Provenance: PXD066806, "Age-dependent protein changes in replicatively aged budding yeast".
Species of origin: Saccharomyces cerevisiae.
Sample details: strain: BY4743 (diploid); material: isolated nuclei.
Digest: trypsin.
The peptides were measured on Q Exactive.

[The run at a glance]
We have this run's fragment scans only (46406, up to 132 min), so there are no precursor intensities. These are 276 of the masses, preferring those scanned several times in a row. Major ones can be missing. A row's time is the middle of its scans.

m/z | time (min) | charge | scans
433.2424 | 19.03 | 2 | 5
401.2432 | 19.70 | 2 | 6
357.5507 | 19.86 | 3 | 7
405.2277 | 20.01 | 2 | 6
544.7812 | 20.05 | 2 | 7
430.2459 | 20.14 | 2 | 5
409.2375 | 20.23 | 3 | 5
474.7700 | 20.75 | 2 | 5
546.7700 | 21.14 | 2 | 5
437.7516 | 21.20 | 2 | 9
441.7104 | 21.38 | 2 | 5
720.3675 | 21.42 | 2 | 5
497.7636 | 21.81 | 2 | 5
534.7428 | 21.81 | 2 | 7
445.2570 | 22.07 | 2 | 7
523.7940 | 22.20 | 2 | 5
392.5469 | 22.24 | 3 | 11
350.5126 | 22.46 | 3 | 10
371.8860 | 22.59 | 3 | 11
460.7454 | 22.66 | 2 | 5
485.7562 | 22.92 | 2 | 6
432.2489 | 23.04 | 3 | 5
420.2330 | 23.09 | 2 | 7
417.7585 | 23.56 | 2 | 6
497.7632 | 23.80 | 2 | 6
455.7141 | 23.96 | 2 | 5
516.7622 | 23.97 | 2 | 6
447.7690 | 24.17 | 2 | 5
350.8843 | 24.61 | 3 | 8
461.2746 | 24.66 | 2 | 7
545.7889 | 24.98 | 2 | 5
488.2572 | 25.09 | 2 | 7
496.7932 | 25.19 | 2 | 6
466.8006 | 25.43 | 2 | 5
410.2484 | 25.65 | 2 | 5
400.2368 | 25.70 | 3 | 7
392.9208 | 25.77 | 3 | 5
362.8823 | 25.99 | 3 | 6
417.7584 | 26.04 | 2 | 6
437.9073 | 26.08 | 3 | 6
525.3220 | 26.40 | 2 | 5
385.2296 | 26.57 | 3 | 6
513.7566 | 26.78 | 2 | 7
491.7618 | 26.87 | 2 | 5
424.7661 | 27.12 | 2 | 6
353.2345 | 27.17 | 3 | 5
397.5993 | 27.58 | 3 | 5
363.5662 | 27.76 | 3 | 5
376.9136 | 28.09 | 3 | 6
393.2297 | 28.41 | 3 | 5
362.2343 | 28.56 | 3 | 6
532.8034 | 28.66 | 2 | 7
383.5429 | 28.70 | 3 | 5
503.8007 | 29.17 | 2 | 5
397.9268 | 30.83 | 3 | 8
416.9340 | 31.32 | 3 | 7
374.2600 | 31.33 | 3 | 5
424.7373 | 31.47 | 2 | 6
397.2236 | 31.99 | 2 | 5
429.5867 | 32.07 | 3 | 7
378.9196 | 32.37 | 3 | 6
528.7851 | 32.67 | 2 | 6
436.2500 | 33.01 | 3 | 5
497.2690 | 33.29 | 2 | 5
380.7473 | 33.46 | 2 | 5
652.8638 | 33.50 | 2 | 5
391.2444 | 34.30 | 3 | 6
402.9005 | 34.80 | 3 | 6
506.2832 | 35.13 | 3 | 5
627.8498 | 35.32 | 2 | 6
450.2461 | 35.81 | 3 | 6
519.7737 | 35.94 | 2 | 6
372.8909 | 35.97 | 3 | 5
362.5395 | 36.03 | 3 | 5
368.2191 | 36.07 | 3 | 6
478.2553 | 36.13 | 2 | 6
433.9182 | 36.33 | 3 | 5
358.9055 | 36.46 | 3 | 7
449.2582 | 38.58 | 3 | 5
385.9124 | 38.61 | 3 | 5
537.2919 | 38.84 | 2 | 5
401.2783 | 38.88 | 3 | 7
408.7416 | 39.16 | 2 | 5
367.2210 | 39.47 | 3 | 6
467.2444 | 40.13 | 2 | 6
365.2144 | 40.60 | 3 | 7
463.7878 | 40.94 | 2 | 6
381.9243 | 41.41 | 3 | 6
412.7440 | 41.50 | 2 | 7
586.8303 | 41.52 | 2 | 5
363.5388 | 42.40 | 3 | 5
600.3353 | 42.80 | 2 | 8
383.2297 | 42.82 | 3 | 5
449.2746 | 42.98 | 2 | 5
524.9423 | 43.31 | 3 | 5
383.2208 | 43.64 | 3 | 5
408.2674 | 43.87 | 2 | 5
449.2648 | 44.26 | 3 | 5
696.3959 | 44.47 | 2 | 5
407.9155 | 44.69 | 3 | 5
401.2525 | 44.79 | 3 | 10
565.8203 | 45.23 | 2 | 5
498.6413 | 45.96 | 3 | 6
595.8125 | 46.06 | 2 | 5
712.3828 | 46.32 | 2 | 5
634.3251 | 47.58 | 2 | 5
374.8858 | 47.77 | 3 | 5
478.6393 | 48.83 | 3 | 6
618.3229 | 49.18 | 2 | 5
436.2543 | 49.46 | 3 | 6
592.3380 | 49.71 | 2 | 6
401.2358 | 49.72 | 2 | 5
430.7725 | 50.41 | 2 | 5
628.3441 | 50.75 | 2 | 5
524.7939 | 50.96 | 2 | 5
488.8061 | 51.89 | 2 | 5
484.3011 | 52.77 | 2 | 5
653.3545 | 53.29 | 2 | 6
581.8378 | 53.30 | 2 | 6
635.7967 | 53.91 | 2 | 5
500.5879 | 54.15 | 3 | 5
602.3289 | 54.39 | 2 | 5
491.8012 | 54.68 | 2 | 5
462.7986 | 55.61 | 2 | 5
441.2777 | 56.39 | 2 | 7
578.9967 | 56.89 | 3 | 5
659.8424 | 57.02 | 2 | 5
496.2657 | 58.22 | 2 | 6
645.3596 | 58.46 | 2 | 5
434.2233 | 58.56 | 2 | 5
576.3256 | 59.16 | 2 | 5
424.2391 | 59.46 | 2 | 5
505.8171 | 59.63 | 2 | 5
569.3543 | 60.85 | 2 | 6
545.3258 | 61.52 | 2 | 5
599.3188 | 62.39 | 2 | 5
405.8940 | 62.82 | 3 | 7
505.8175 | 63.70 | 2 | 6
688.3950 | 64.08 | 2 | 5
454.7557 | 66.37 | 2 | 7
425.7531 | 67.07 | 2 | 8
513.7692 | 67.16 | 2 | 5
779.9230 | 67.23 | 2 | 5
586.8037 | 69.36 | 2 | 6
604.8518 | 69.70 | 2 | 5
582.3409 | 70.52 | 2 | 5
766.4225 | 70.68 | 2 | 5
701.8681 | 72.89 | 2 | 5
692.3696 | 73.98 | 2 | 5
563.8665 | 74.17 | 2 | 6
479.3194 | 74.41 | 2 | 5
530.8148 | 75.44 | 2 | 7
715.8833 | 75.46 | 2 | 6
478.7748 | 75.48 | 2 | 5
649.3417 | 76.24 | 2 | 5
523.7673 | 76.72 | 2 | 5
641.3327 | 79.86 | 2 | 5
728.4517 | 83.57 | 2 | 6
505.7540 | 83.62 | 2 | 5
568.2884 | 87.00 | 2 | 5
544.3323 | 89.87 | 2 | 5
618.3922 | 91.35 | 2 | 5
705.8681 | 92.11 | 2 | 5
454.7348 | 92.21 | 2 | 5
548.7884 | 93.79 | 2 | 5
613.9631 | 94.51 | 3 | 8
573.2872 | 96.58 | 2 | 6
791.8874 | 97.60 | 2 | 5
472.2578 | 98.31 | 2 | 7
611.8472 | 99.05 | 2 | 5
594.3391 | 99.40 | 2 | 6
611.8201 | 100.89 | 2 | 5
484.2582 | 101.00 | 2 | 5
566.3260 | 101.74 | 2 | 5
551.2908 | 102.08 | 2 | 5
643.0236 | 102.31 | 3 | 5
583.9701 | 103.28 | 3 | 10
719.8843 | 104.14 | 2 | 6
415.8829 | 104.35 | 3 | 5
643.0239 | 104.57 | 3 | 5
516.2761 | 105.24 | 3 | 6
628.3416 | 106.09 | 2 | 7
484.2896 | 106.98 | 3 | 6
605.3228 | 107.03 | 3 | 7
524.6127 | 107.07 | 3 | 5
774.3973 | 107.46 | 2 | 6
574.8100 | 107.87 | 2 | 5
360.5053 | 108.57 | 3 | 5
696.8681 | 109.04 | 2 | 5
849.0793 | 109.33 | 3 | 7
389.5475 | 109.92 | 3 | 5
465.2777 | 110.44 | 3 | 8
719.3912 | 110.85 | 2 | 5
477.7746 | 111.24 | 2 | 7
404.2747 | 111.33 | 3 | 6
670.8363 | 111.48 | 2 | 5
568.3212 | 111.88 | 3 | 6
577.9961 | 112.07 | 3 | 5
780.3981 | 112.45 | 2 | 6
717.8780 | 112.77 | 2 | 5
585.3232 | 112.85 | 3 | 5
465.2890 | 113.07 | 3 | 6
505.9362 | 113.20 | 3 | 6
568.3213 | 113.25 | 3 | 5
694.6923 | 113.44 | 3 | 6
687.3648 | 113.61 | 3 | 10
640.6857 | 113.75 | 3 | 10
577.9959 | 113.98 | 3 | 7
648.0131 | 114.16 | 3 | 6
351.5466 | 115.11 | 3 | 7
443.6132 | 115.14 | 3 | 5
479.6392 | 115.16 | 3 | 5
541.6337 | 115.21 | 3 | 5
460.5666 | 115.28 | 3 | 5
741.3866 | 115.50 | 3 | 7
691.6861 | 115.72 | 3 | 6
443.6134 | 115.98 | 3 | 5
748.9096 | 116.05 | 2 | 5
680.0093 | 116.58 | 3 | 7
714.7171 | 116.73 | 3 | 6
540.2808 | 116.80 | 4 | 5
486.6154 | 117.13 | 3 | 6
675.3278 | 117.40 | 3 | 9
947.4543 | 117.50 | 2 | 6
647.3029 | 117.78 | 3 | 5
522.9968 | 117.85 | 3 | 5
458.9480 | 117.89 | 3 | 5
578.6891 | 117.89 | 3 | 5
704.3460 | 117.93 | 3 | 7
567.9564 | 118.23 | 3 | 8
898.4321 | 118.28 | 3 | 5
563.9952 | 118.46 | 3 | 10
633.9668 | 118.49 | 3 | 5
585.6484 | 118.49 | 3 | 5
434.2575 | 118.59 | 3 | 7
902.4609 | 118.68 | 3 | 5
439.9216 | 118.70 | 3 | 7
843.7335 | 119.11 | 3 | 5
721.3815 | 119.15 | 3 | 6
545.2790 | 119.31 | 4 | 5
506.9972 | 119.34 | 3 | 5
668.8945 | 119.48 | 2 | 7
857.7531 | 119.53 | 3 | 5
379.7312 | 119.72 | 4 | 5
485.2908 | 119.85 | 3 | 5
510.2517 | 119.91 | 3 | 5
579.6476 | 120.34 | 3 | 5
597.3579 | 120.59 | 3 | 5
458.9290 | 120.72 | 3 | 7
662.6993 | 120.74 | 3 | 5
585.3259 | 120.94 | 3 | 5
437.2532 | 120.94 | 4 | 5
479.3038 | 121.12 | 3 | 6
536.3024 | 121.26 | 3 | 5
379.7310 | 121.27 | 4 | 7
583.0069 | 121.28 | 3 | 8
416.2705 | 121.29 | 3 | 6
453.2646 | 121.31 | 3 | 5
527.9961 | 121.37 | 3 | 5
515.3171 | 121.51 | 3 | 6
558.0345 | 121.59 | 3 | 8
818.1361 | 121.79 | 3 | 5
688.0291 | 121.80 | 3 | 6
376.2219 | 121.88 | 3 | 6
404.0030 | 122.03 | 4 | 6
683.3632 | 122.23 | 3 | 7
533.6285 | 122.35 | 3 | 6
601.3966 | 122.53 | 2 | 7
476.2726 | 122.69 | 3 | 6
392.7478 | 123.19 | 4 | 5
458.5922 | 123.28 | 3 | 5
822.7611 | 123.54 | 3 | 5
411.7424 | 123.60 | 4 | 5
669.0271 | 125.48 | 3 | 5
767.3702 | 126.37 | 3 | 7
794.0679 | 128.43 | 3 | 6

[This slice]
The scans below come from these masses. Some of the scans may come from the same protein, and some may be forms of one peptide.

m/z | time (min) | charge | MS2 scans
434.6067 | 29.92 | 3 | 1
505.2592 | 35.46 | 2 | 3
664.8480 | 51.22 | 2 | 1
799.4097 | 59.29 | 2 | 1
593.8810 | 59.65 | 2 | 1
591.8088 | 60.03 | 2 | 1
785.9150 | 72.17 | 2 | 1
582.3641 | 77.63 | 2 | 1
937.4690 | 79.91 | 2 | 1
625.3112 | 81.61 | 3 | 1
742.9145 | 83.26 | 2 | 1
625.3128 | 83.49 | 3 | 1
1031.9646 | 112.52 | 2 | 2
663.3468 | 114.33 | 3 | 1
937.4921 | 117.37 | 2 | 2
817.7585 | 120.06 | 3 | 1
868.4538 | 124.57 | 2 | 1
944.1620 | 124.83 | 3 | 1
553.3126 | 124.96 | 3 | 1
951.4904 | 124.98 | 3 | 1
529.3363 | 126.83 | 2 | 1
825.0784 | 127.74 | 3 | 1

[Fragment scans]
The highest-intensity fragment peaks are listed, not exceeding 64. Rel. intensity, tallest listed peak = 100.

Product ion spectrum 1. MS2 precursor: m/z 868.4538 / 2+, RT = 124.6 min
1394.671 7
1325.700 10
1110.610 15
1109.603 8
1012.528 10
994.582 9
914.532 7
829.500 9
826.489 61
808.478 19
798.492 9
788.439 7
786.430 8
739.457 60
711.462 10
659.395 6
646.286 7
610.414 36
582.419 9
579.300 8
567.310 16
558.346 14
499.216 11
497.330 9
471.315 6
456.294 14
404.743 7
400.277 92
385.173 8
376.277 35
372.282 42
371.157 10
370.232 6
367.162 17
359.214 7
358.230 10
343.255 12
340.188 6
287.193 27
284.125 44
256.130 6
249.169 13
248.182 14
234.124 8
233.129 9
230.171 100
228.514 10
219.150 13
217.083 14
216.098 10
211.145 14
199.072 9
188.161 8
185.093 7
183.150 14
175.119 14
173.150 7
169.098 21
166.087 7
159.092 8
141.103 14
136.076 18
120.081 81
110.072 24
Proposed peptide: [TMT6plex]-GIPLESPADTNFVF, 0.99
Identified fragments: immonium F 120.081, y1+ 166.087, intact tag 230.171, internal SPA 256.130, internal PAD 284.125, b1+ 287.193, internal PLE 340.188, internal SPAD 371.157, a2+ 372.282, internal ESPA 385.173, b2+ 400.277, b3+ 497.330, internal PADTN 499.216, a4+ 582.419, b4+ 610.414, internal PADTNF 646.286, a5+ 711.462, b5+ 739.457, a6+ 798.492, b6-H2O+ 808.478, b6+ 826.489, b8+ 994.582, b9+ 1109.603

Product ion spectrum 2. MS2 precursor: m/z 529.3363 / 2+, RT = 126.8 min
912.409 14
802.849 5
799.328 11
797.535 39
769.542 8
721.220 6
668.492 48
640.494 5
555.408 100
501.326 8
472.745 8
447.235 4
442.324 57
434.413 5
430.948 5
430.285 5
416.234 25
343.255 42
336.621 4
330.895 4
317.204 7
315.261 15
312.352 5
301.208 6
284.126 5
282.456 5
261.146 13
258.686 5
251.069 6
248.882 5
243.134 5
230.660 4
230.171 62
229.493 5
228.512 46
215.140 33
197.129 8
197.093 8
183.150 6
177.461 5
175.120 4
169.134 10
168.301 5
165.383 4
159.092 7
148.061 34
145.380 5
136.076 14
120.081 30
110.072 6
Proposed peptide: [TMT6plex]-LVLLELE, 0.99
Identified fragments: y1+ 148.061, intact tag 230.171, y2-H2O+ 243.134, y2+ 261.146, a1+ 315.261, b1+ 343.255, b2+ 442.324, b3+ 555.408, a4+ 640.494, b4+ 668.492, a5+ 769.542, b5+ 797.535

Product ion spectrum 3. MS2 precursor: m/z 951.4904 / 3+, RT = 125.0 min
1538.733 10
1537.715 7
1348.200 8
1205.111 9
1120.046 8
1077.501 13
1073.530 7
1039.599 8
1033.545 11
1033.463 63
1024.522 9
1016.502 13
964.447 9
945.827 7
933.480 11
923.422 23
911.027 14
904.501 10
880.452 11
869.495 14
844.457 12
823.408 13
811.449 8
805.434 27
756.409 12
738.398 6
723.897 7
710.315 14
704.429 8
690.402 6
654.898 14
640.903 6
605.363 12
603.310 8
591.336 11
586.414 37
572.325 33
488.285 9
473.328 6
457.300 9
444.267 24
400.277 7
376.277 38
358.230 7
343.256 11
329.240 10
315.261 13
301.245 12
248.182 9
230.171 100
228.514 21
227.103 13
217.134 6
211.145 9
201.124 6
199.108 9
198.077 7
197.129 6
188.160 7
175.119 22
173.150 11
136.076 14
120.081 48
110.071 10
Proposed peptide: [TMT6plex]-VDFVDVEFPEENAGQPEIPLK[TMT6plex], carrying a sodium ion in place of a proton (+21.982 Da) at an undetermined site, 0.90; or [TMT6plex]-QVDPSLLGFQGSTEFGDQLDEALR at M+1, 0.05
More than one peptide fits the precursor and some of the fragments.
Identified fragments for the leading candidate: immonium F 120.081, intact tag 230.171, a1+ 301.245, b1+ 329.240, y1+ 376.277, b2+ 444.267, y3+ 586.414, b3+ 591.336, b4+ 690.402, y11++ 723.897, b5+ 805.434, b6+ 904.501, precursor-NH3+++ 945.827, b7+ 1033.545, y17-NH3++ 1073.530, y19++ 1205.111

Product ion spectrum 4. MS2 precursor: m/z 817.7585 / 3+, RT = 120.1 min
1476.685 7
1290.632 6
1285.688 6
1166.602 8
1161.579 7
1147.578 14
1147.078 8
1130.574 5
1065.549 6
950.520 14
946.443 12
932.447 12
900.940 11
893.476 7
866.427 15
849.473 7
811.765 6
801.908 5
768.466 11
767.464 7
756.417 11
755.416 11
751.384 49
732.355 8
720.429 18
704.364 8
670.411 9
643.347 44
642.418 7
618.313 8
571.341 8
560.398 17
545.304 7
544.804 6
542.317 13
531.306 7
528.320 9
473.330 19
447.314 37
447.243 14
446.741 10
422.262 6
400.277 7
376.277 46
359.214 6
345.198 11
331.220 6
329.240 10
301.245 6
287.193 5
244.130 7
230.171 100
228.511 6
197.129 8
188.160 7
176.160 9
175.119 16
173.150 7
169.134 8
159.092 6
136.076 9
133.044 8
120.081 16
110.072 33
Proposed peptide: [TMT6plex]-GYK[TMT6plex]FESDTDTEC[Carbamidomethyl]IAK[TMT6plex], 0.99
Identified fragments: immonium F 120.081, immonium C(cam) 133.044, immonium Y 136.076, intact tag 230.171, b1+ 287.193, y1+ 376.277, a2+ 422.262, y2+ 447.314, b5++ 542.317, y3+ 560.398, b7++ 643.347, y4+ 720.429, b9++ 751.384, b10++ 801.908, precursor-H2O+++ 811.765, y5+ 849.473, b11++ 866.427, b12++ 946.443, y6+ 950.520, y7+ 1065.549, y8+ 1166.602, b7+ 1285.688

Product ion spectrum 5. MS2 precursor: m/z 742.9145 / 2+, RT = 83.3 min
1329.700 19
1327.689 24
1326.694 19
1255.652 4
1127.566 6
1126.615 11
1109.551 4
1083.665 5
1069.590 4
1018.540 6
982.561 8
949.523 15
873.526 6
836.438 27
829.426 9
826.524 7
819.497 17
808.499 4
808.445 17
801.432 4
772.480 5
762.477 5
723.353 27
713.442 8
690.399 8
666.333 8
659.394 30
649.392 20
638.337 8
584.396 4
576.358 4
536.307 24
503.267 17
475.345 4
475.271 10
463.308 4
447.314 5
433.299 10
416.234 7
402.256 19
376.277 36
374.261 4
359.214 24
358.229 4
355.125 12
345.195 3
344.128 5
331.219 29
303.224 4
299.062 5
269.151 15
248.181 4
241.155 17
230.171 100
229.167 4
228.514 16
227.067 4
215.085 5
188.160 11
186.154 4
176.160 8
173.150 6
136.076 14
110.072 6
Proposed peptide: [TMT6plex]-EGSYGLLC[Carbamidomethyl]K[TMT6plex], 0.99
Identified fragments: immonium Y 136.076, intact tag 230.171, a1+ 331.219, b1+ 359.214, y1+ 376.277, b2+ 416.234, a3+ 475.271, b3+ 503.267, y2+ 536.307, a4+ 638.337, y3+ 649.392, b4+ 666.333, b5+ 723.353, y4+ 762.477, a6+ 808.445, y5+ 819.497, b6+ 836.438, b7+ 949.523, y6+ 982.561, y7+ 1069.590, b8+ 1109.551, y8+ 1126.615

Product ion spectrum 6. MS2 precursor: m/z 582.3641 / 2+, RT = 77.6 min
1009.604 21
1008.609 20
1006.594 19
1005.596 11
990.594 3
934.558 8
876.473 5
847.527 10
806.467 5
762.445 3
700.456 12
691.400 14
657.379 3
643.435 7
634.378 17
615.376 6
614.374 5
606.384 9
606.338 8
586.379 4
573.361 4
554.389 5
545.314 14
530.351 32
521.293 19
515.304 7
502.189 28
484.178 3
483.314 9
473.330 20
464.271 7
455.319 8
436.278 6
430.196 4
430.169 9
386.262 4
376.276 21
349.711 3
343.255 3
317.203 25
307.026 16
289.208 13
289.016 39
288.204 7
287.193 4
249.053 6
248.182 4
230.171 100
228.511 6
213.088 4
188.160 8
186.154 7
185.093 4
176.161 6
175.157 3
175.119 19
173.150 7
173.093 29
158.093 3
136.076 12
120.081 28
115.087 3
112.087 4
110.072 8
Proposed peptide: [TMT6plex]-SFGLGPK[TMT6plex], 0.99
Identified fragments: immonium F 120.081, intact tag 230.171, a1+ 289.208, b1+ 317.203, y1+ 376.276, a2+ 436.278, y2-H2O+ 455.319, b2+ 464.271, y2+ 473.330, b3+ 521.293, y3+ 530.351, precursor-H2O++ 573.361, a4+ 606.384, b4+ 634.378, y4+ 643.435, b5+ 691.400, y5+ 700.456, y6+ 847.527

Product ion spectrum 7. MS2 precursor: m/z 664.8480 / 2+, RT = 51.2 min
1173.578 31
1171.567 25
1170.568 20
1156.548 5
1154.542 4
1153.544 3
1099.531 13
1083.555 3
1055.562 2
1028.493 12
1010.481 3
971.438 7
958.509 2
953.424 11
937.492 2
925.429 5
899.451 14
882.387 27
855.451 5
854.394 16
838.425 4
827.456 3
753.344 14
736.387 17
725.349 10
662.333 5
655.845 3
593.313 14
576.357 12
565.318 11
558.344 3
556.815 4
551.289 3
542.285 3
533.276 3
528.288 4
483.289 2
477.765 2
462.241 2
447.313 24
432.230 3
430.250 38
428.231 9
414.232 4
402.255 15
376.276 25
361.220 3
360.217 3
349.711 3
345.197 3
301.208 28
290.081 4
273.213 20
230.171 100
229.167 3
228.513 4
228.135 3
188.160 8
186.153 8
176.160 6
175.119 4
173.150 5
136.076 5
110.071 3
Proposed peptide: [TMT6plex]-AEYC[Carbamidomethyl]EAK[TMT6plex], 0.99
Identified fragments: immonium Y 136.076, intact tag 230.171, a1+ 273.213, internal C[Carbamidomethyl]E 290.081, b1+ 301.208, y1+ 376.276, a2+ 402.255, b2+ 430.250, y2+ 447.313, y3-H2O+ 558.344, a3+ 565.318, y3+ 576.357, b3+ 593.313, precursor-H2O++ 655.845, a4+ 725.349, y4+ 736.387, b4+ 753.344, a5+ 854.394, b5+ 882.387, y5+ 899.451, a6+ 925.429, b6+ 953.424, y6-H2O+ 1010.481, y6+ 1028.493

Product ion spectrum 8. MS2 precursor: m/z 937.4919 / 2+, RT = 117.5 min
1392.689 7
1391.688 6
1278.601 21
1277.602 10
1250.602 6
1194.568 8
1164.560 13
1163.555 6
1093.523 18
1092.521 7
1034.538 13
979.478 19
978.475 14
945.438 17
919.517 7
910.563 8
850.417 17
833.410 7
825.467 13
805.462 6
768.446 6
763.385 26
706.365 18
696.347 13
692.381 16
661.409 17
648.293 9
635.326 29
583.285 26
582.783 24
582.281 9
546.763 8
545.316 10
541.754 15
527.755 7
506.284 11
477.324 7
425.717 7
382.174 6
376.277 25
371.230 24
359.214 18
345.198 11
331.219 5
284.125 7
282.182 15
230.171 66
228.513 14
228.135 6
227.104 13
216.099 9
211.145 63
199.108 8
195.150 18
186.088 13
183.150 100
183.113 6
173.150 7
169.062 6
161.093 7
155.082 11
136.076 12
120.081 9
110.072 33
Proposed peptide: [TMT6plex]-EFEAGSQNANLLPIAA, 0.99
Identified fragments: immonium F 120.081, y2+ 161.093, internal AGS 216.099, intact tag 230.171, internal PIA 282.182, a1+ 331.219, b1+ 359.214, y4+ 371.230, b2+ 506.284, b3+ 635.326, b4+ 706.365, b5+ 763.385, b6+ 850.417, b7+ 978.475, b8+ 1092.521, b9+ 1163.555, b10+ 1277.602

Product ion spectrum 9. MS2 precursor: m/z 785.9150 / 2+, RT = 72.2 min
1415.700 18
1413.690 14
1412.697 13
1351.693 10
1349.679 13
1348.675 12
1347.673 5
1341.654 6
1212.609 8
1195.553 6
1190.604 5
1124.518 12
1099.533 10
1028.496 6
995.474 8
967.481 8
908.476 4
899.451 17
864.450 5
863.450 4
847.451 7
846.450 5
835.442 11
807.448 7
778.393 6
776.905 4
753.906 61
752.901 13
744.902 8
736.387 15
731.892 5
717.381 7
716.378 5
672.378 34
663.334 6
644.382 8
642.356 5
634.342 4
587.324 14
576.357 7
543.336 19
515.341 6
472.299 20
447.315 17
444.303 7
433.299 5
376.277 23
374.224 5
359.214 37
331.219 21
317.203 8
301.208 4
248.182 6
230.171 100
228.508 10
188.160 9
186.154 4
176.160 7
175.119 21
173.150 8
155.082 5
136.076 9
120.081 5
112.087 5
Relative to scan 7, the neutral mass is about 242.13 Da heavier. Shared peaks include scan 7's y1+, y2+, y3+, y4+, y5+ and y6+. Moved by the same mass: that scan's b1+ to 543.336 (b3+ here), b2+ to 672.378 (b4+ here), b3+ to 835.442 (b5+ here), b4+ to 995.474 (b6+ here), b5+ to 1124.518 (b7+ here).
Proposed peptide: [TMT6plex]-ELAEYC[Carbamidomethyl]EAK[TMT6plex], 0.99
Identified fragments: immonium Y 136.076, intact tag 230.171, a1+ 331.219, b1+ 359.214, y1+ 376.277, a2+ 444.303, y2+ 447.315, b2+ 472.299, a3+ 515.341, b3+ 543.336, y3+ 576.357, a4+ 644.382, b4+ 672.378, y4+ 736.387, precursor-H2O++ 776.905, a5+ 807.448, b5+ 835.442, y5+ 899.451, a6+ 967.481, b6+ 995.474, y6+ 1028.496, y7+ 1099.533, b7+ 1124.518, b8+ 1195.553, y8+ 1212.609

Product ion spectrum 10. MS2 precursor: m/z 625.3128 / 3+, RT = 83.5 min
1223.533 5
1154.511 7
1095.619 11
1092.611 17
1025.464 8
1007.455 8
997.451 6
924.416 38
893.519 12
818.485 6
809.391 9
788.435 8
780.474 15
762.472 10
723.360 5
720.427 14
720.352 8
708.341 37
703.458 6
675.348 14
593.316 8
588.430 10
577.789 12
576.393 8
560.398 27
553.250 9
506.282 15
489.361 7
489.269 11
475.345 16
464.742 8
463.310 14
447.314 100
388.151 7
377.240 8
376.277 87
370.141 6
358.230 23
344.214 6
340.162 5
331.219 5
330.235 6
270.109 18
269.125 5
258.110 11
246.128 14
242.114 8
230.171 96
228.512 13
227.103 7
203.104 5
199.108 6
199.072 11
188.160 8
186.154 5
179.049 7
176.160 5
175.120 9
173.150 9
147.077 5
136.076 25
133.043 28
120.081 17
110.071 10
Against scan 4, this peptide measures about 577.34 Da lighter. Shared peaks include scan 4's y1+, y2+, y3+ and y4+. Shifted by that mass: that scan's b7+ to 708.341 (b4+ here).
Proposed peptide: [TMT6plex]-FESDTDTEC[Carbamidomethyl]IAK[TMT6plex], 0.99
Identified fragments: immonium F 120.081, immonium C(cam) 133.043, intact tag 230.171, y1+ 376.277, b1+ 377.240, y2+ 447.314, b2+ 506.282, y3+ 560.398, b3+ 593.316, b4+ 708.341, y4+ 720.427, b5+ 809.391, b6+ 924.416, b7-H2O+ 1007.455, b7+ 1025.464, b8+ 1154.511

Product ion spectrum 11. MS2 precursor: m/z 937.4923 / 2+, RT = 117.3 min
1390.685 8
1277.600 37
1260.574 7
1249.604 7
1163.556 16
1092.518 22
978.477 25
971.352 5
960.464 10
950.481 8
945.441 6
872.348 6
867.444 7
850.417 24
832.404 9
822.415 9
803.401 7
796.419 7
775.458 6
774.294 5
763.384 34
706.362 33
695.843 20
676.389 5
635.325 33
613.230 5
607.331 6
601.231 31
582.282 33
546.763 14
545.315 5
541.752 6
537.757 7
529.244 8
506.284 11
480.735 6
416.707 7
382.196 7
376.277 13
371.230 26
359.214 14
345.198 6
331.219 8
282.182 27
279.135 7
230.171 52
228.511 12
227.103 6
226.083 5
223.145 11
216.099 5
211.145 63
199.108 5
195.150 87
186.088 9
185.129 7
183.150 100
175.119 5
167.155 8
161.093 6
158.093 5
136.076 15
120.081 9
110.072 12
Same precursor as scan 8 and at about the same time. Recurring here: that scan's b5+, b6+, b7+, b8+, b9+, b10+, y2+ and y4+.
Proposed peptide: [TMT6plex]-EFEAGSQNANLLPIAA, 0.99
Identified fragments: immonium F 120.081, y2+ 161.093, internal AGS 216.099, intact tag 230.171, internal PIA 282.182, a1+ 331.219, b1+ 359.214, y4+ 371.230, b2+ 506.284, a3+ 607.331, b3+ 635.325, b4+ 706.362, b5+ 763.384, b6-H2O+ 832.404, b6+ 850.417, a7+ 950.481, b7-H2O+ 960.464, b7+ 978.477, b8+ 1092.518, b9+ 1163.556, a10+ 1249.604, b10-NH3+ 1260.574, b10+ 1277.600, b11+ 1390.685

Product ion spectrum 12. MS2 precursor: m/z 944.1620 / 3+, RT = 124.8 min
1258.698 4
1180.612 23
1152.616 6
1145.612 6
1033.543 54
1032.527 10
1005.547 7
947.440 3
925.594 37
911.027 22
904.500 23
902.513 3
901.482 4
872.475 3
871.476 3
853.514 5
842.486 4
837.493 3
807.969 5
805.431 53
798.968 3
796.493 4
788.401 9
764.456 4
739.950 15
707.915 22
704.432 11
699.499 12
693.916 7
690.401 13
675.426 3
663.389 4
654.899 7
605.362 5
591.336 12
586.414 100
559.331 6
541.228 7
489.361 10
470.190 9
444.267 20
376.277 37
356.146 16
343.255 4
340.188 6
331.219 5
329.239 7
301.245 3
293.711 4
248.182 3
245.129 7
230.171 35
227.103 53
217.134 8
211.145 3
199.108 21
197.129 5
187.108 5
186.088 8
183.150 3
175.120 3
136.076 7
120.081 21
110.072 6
Compared with scan 3, the neutral mass is about 21.99 Da lighter. The peaks in common include that scan's b2+, b3+, b4+, b5+, b6+, b7+, y1+ and y3+.
Proposed peptide: [TMT6plex]-VDFVDVEFPEENAGQPEIPLK[TMT6plex], 0.99
Identified fragments: immonium F 120.081, internal IP-CO 183.150, internal NA 186.088, internal PE-CO 199.108, internal IP 211.145, internal FP-CO 217.134, internal PE 227.103, intact tag 230.171, internal FP 245.129, y3++ 293.711, a1+ 301.245, b1+ 329.239, internal PEI 340.188, internal PEE 356.146, y1+ 376.277, b2+ 444.267, internal PEEN 470.190, y2+ 489.361, internal PEENA 541.228, y3+ 586.414, b3+ 591.336, b4+ 690.401, y4+ 699.499, b5+ 805.431, b6+ 904.500, y6+ 925.594, a7+ 1005.547, b7+ 1033.543, a8+ 1152.616, b8+ 1180.612

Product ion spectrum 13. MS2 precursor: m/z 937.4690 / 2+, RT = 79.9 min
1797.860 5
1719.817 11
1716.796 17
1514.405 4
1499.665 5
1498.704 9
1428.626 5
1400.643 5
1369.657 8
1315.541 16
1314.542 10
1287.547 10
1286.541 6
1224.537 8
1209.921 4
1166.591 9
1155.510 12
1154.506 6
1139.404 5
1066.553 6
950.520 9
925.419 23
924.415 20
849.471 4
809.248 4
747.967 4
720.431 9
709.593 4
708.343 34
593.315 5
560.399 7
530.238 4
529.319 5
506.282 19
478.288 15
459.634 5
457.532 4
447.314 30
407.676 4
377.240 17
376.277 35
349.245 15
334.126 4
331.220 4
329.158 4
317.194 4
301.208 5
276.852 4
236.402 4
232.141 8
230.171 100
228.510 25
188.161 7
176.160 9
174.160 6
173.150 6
Same neutral mass as scan 10, at another charge, but 4 min earlier. Shared peaks include scan 10's b3+, b4+, b6+, b8+, y1+, y2+, y3+ and y4+.
Proposed peptide: [TMT6plex]-FESDTDTEC[Carbamidomethyl]IAK[TMT6plex], 0.99
Identified fragments: intact tag 230.171, a1+ 349.245, y1+ 376.277, b1+ 377.240, y2+ 447.314, a2+ 478.288, b2+ 506.282, y3+ 560.399, b3+ 593.315, b4+ 708.343, y4+ 720.431, y5+ 849.471, b6+ 924.415, b6+ isotope 925.419, y6+ 950.520, b8+ 1154.506, y8+ 1166.591, a9+ 1286.541, b9+ 1314.542

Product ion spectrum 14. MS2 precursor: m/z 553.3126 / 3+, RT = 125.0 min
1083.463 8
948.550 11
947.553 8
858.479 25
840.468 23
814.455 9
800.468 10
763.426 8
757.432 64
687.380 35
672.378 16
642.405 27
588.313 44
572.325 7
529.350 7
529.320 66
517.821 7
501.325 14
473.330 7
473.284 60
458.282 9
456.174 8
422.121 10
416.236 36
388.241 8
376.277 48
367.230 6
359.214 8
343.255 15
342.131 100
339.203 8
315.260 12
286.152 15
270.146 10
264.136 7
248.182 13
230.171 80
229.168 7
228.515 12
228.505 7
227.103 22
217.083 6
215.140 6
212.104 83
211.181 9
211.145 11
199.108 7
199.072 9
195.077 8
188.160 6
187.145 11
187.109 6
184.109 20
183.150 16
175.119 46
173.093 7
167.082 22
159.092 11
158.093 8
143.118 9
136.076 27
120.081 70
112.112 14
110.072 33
Proposed peptide: [TMT6plex]-GEIIDTLVDGLQR, 0.99
Identified fragments: y1-NH3+ 158.093, y1+ 175.119, intact tag 230.171, y2-NH3+ 286.152, a2+ 388.241, b2+ 416.236, y4+ 473.284, a3+ 501.325, b3+ 529.320, y5+ 588.313, b4+ 642.405, y6+ 687.380, b5+ 757.432, y7+ 800.468, b6-H2O+ 840.468, b6+ 858.479

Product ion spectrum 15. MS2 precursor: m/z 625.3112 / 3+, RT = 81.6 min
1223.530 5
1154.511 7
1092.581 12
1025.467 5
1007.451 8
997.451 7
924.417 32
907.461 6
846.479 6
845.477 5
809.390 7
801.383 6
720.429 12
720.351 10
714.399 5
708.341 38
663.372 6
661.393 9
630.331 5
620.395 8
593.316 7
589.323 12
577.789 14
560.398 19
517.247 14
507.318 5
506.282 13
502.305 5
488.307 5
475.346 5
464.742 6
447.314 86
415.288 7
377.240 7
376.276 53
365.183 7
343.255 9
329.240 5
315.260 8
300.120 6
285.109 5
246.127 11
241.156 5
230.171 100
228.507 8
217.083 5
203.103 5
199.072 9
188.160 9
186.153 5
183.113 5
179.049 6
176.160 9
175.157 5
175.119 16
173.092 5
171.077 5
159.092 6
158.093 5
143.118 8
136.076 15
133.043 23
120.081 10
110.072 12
The same precursor as scan 10, but 2 min earlier. The peaks in common include that scan's b5+, b6+, b7+, b8+, y1+, y2+, y3+ and y4+.
Proposed peptide: [TMT6plex]-FESDTDTEC[Carbamidomethyl]IAK[TMT6plex], 0.99
Identified fragments: immonium F 120.081, immonium C(cam) 133.043, intact tag 230.171, y1+ 376.276, b1+ 377.240, y2+ 447.314, b2+ 506.282, y3+ 560.398, b3+ 593.316, b4+ 708.341, y4+ 720.429, b5+ 809.390, b6+ 924.417, b7-H2O+ 1007.451, b7+ 1025.467, b8+ 1154.511

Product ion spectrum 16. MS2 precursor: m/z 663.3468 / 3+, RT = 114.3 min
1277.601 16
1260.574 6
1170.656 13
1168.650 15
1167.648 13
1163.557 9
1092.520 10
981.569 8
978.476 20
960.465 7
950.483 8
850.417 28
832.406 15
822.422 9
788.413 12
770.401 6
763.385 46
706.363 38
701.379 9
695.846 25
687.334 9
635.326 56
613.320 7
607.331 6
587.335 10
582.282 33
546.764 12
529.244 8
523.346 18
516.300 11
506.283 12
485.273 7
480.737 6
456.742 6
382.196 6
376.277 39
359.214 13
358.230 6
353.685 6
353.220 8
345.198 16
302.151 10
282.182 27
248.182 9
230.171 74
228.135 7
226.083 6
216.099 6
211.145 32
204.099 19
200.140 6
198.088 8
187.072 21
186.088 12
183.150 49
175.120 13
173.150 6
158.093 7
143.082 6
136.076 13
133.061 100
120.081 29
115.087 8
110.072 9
Compared with scan 11, the neutral mass is about 114.05 Da heavier. The peaks in common include that scan's b3+, b4+, b5+, b6+, b7+, b8+, b9+ and b10+. Moved by the same mass: scan 11's y4+ to 485.273 (y5+ here).
Proposed peptide: [TMT6plex]-EFEAGSQNANLLPIAAN, 0.99
Identified fragments: internal AA-CO 115.087, immonium F 120.081, y1+ 133.061, internal AA 143.082, internal LP-CO 183.150, y2-H2O+ 186.088, y2-NH3+ 187.072, internal SQ-H2O 198.088, internal NL-CO 200.140, y2+ 204.099, internal LP 211.145, internal SQ 216.099, internal NL 228.135, intact tag 230.171, internal PIA 282.182, internal PIAA 353.220, b1+ 359.214, y5+ 485.273, b2+ 506.283, a3+ 607.331, b3+ 635.326, b4+ 706.363, b5+ 763.385, a6+ 822.422, b6-H2O+ 832.406, b6+ 850.417, a7+ 950.483, b7-H2O+ 960.465, b7+ 978.476, b8+ 1092.520, b9+ 1163.557, b10-NH3+ 1260.574, b10+ 1277.601

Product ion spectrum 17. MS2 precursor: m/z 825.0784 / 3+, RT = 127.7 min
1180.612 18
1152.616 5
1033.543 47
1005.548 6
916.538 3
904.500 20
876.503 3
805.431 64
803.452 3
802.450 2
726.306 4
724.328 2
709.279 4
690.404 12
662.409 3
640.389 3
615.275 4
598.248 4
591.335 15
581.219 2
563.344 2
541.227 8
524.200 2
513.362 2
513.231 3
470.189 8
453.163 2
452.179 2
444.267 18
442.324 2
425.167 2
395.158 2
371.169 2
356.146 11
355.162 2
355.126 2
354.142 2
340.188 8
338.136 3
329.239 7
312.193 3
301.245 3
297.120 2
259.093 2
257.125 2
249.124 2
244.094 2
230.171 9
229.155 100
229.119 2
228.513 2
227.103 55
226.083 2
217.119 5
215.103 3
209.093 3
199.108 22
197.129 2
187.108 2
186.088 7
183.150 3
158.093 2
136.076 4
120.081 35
Against scan 12, the neutral mass is about 357.25 Da lighter. Shared peaks include that scan's b1+, b2+, b3+, b4+, b5+, b6+, b7+ and b8+.
Proposed peptide: [TMT6plex]-VDFVDVEFPEENAGQPEIPL, 0.90
Identified fragments: immonium F 120.081, internal NA-CO 158.093, internal NA 186.088, internal VD-CO 187.108, internal PE-CO 199.108, internal PE-H2O 209.093, internal VD 215.103, internal EN-H2O 226.083, internal PE 227.103, internal VE 229.119, y2+ 229.155, intact tag 230.171, internal EN 244.094, internal AGQ 257.125, internal EE 259.093, a1+ 301.245, b1+ 329.239, internal PEE-H2O 338.136, internal PEI 340.188, internal QPE 355.162, internal PEE 356.146, internal NAGQ 371.169, b2+ 444.267, internal PEEN 470.189, internal PEENA 541.227, a3+ 563.344, b3+ 591.335, internal PEENAG 598.248, a4+ 662.409, b4+ 690.404, b5+ 805.431, a6+ 876.503, b6+ 904.500, a7+ 1005.548, b7+ 1033.543, a8+ 1152.616, b8+ 1180.612

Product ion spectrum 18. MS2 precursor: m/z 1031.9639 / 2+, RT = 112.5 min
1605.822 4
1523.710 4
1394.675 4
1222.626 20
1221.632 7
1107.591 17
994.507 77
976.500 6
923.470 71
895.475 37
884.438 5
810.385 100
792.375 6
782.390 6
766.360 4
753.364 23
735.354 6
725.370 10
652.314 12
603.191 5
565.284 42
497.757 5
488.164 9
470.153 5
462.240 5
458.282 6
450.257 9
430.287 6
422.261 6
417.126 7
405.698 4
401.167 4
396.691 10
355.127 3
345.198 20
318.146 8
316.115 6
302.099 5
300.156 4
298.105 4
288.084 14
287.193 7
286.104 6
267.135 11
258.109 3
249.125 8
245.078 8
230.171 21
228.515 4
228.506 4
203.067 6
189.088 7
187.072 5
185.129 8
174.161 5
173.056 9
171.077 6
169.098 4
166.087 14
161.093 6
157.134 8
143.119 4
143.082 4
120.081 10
Proposed peptide: [TMT6plex]-GYDSTGIAIDGDEADSTF, 0.99
Identified fragments: immonium F 120.081, internal IA-CO 157.134, internal ST-CO 161.093, y1+ 166.087, internal ST-H2O 171.077, internal DG 173.056, internal IA 185.129, internal AD 187.072, internal ST 189.088, internal DS 203.067, intact tag 230.171, internal DE 245.078, y2-H2O+ 249.125, y2+ 267.135, b1+ 287.193, internal DGD 288.084, internal DEA-H2O 298.105, internal AID 300.156, internal GDE 302.099, internal DEA 316.115, internal IDGD 401.167, internal DGDE 417.126, a2+ 422.261, b2+ 450.257, b3+ 565.284, b4+ 652.314, a5+ 725.370, b5-H2O+ 735.354, b5+ 753.364, a6+ 782.390, b6-H2O+ 792.375, b6+ 810.385, a7+ 895.475, b7+ 923.470, b8-H2O+ 976.500, b8+ 994.507, b9+ 1107.591, b10+ 1222.626, b12+ 1394.675, b13+ 1523.710

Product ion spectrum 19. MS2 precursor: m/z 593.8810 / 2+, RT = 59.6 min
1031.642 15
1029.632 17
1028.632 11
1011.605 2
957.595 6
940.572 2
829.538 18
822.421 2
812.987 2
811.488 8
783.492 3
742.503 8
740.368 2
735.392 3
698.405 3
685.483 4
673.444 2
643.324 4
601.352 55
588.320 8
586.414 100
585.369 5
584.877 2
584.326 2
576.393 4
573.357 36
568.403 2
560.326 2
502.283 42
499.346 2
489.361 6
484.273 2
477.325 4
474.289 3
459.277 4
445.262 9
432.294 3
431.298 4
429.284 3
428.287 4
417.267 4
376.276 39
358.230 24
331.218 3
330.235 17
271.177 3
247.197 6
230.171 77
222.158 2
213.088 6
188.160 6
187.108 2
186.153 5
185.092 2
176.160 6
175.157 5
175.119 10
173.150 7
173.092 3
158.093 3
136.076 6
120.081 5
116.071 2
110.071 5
Proposed peptide: [TMT6plex]-QSGVPLK[TMT6plex], 0.99
Identified fragments: intact tag 230.171, a1+ 330.235, b1+ 358.230, y1+ 376.276, a2+ 417.267, b2+ 445.262, a3+ 474.289, b3-H2O+ 484.273, y2+ 489.361, b3+ 502.283, y3-H2O+ 568.403, a4+ 573.357, b4-NH3+ 584.326, precursor-H2O++ 584.877, precursor-NH3++ 585.369, y3+ 586.414, b4+ 601.352, y4+ 685.483, b5+ 698.405, y5+ 742.503, a6+ 783.492, b6+ 811.488, y6+ 829.538

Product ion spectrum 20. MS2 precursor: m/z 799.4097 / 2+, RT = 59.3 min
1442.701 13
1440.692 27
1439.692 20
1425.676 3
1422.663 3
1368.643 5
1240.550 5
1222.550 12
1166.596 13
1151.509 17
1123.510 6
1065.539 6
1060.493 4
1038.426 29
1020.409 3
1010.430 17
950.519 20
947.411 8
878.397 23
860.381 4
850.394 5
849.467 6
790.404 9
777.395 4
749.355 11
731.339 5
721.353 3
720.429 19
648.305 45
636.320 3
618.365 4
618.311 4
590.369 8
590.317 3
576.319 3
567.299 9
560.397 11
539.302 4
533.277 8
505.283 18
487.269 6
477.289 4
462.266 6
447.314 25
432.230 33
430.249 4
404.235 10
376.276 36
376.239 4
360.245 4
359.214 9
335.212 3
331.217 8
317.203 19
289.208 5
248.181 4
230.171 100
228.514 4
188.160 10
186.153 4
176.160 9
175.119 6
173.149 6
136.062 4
Against scan 15, the neutral mass is about 276.11 Da lighter. The peaks in common include scan 15's y1+, y2+, y3+ and y4+. Moved by the same mass: scan 15's b3+ to 317.203 (b1+ here), b4+ to 432.230 (b2+ here), b5+ to 533.277 (b3+ here), b6+ to 648.305 (b4+ here), b7+ to 749.355 (b5+ here).
Proposed peptide: [TMT6plex]-SDTDTEC[Carbamidomethyl]IAK[TMT6plex], 0.99
Identified fragments: intact tag 230.171, a1+ 289.208, b1+ 317.203, y1+ 376.276, a2+ 404.235, b2+ 432.230, y2+ 447.314, a3+ 505.283, b3+ 533.277, y3+ 560.397, b4+ 648.305, y4+ 720.429, a5+ 721.353, b5-H2O+ 731.339, b5+ 749.355, precursor-H2O++ 790.404, y5+ 849.467, b6-H2O+ 860.381, b6+ 878.397, y6+ 950.519, a7+ 1010.430, b7-H2O+ 1020.409, b7+ 1038.426, y7+ 1065.539, a8+ 1123.510, b8+ 1151.509, y8+ 1166.596, b9+ 1222.550

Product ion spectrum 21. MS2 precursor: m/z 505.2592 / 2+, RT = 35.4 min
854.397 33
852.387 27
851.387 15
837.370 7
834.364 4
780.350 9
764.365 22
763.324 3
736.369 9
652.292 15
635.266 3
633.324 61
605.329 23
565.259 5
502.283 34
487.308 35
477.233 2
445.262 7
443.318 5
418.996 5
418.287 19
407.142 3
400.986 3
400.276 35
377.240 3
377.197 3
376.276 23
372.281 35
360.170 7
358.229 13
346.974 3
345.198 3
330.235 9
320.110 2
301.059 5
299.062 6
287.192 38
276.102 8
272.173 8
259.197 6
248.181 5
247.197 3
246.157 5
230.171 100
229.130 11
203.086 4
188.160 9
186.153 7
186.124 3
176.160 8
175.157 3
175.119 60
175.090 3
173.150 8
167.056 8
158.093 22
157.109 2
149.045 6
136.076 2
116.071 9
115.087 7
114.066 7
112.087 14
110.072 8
Proposed peptide: [TMT6plex]-QSGMMAR, 0.99
Identified fragments: immonium R-NH3 112.087, y1-H2O+ 157.109, y1-NH3+ 158.093, y1+ 175.119, y2-NH3+ 229.130, intact tag 230.171, y2+ 246.157, internal SGM 276.102, internal GMM 320.110, a1+ 330.235, b1+ 358.229, y3-NH3+ 360.170, y3+ 377.197, internal SGMM 407.142, b2+ 445.262, b3+ 502.283, y5+ 565.259, a4+ 605.329, b4+ 633.324, y6-NH3+ 635.266, y6+ 652.292, a5+ 736.369, b5+ 764.365

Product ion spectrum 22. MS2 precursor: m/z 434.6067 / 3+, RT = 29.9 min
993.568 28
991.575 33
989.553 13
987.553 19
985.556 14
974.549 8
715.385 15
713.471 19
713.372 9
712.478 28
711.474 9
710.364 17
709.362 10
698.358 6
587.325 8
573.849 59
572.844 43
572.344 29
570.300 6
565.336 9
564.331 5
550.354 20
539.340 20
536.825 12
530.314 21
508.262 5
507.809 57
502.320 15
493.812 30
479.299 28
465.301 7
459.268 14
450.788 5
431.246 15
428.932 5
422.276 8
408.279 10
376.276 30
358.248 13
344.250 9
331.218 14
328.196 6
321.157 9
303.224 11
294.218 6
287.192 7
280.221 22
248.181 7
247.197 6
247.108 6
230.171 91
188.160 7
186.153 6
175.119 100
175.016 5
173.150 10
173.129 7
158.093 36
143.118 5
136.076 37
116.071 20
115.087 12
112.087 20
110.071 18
Proposed peptide: [TMT6plex]-K[TMT6plex]QQGGGIR, 0.99
Identified fragments: immonium R-NH3 112.087, y1-NH3+ 158.093, y1+ 175.119, intact tag 230.171, b1++ 294.218, y3-NH3+ 328.196, b2++ 358.248, b3++ 422.276, precursor-NH3+++ 428.932, b4++ 450.788, y5+ 459.268, b5++ 479.299, b6++ 507.809, y6-NH3+ 570.300, y6+ 587.325, y7-NH3+ 698.358, y7+ 715.385

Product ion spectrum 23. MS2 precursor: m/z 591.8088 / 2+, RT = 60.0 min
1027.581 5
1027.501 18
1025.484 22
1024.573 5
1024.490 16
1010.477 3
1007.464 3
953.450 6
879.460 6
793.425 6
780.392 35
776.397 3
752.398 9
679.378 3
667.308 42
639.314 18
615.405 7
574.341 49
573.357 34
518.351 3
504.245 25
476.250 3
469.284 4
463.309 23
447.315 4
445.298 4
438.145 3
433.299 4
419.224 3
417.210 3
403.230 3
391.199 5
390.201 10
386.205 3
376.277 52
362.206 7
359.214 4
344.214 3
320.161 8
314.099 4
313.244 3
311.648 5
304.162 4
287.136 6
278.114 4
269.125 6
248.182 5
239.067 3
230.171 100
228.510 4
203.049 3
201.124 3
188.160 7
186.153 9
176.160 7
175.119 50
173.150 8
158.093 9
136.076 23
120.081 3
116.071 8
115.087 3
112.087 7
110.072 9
Proposed peptide: [TMT6plex]-C[Carbamidomethyl]NYLVER, 0.99
Identified fragments: immonium R-NH3 112.087, immonium Y 136.076, y1-NH3+ 158.093, y1+ 175.119, intact tag 230.171, y2-NH3+ 287.136, y2+ 304.162, a1+ 362.206, y3-NH3+ 386.205, b1+ 390.201, internal NYL 391.199, y3+ 403.230, a2+ 476.250, b2+ 504.245, a3+ 639.314, b3+ 667.308, y5+ 679.378, a4+ 752.398, y6-NH3+ 776.397, b4+ 780.392, y6+ 793.425, b5+ 879.460

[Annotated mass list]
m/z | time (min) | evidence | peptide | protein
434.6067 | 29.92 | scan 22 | [TMT6plex]-K[TMT6plex]QQGGGIR | GLY1
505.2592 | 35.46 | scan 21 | [TMT6plex]-QSGMMAR | GLY1
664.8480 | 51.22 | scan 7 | [TMT6plex]-AEYC[Carbamidomethyl]EAK[TMT6plex] | GLY1
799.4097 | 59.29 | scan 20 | [TMT6plex]-SDTDTEC[Carbamidomethyl]IAK[TMT6plex] | GFA1
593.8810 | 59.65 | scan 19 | [TMT6plex]-QSGVPLK[TMT6plex] | GLY1
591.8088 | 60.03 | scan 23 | [TMT6plex]-C[Carbamidomethyl]NYLVER | GFA1
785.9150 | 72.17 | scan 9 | [TMT6plex]-ELAEYC[Carbamidomethyl]EAK[TMT6plex] | GLY1
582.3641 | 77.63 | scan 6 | [TMT6plex]-SFGLGPK[TMT6plex] | GFA1
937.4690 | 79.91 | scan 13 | [TMT6plex]-FESDTDTEC[Carbamidomethyl]IAK[TMT6plex] | GFA1
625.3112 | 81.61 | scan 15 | [TMT6plex]-FESDTDTEC[Carbamidomethyl]IAK[TMT6plex] | GFA1
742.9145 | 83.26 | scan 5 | [TMT6plex]-EGSYGLLC[Carbamidomethyl]K[TMT6plex] | GFA1
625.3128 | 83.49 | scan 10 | [TMT6plex]-FESDTDTEC[Carbamidomethyl]IAK[TMT6plex] | GFA1
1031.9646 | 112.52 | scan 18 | [TMT6plex]-GYDSTGIAIDGDEADSTF | GFA1
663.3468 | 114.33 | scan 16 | [TMT6plex]-EFEAGSQNANLLPIAAN | GFA1
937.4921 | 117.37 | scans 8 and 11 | [TMT6plex]-EFEAGSQNANLLPIAA | GFA1
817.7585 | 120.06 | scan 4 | [TMT6plex]-GYK[TMT6plex]FESDTDTEC[Carbamidomethyl]IAK[TMT6plex] | GFA1
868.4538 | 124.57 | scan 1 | [TMT6plex]-GIPLESPADTNFVF | GLY1
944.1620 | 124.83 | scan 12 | [TMT6plex]-VDFVDVEFPEENAGQPEIPLK[TMT6plex] | GFA1
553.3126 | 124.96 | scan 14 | [TMT6plex]-GEIIDTLVDGLQR | GFA1
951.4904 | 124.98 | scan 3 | [TMT6plex]-VDFVDVEFPEENAGQPEIPLK[TMT6plex] plus a sodium ion in place of a proton (+21.982 Da), site not determined | GFA1
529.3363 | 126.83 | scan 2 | [TMT6plex]-LVLLELE | GFA1
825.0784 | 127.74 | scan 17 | [TMT6plex]-VDFVDVEFPEENAGQPEIPL | GFA1

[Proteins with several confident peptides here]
- Scans 1, 7, 9, 19, 21 and 22: 6 peptides of Low specificity L-threonine aldolase (GLY1, P37303). These scans cover residues 192-198, 238-252 and 275-297 of its 387 residues.
- Scans 2, 3, 4, 5, 6, 8, 10, 11, 12, 13, 14, 15, 16, 17, 18, 20 and 23: 13 peptides of Glutamine--fructose-6-phosphate aminotransferase [isomerizing] (GFA1, P14742). These scans cover residues 8-14, 17-29, 34-51, 132-146, 170-184, 213-233, 238-244 and 248-264 of its 717 residues.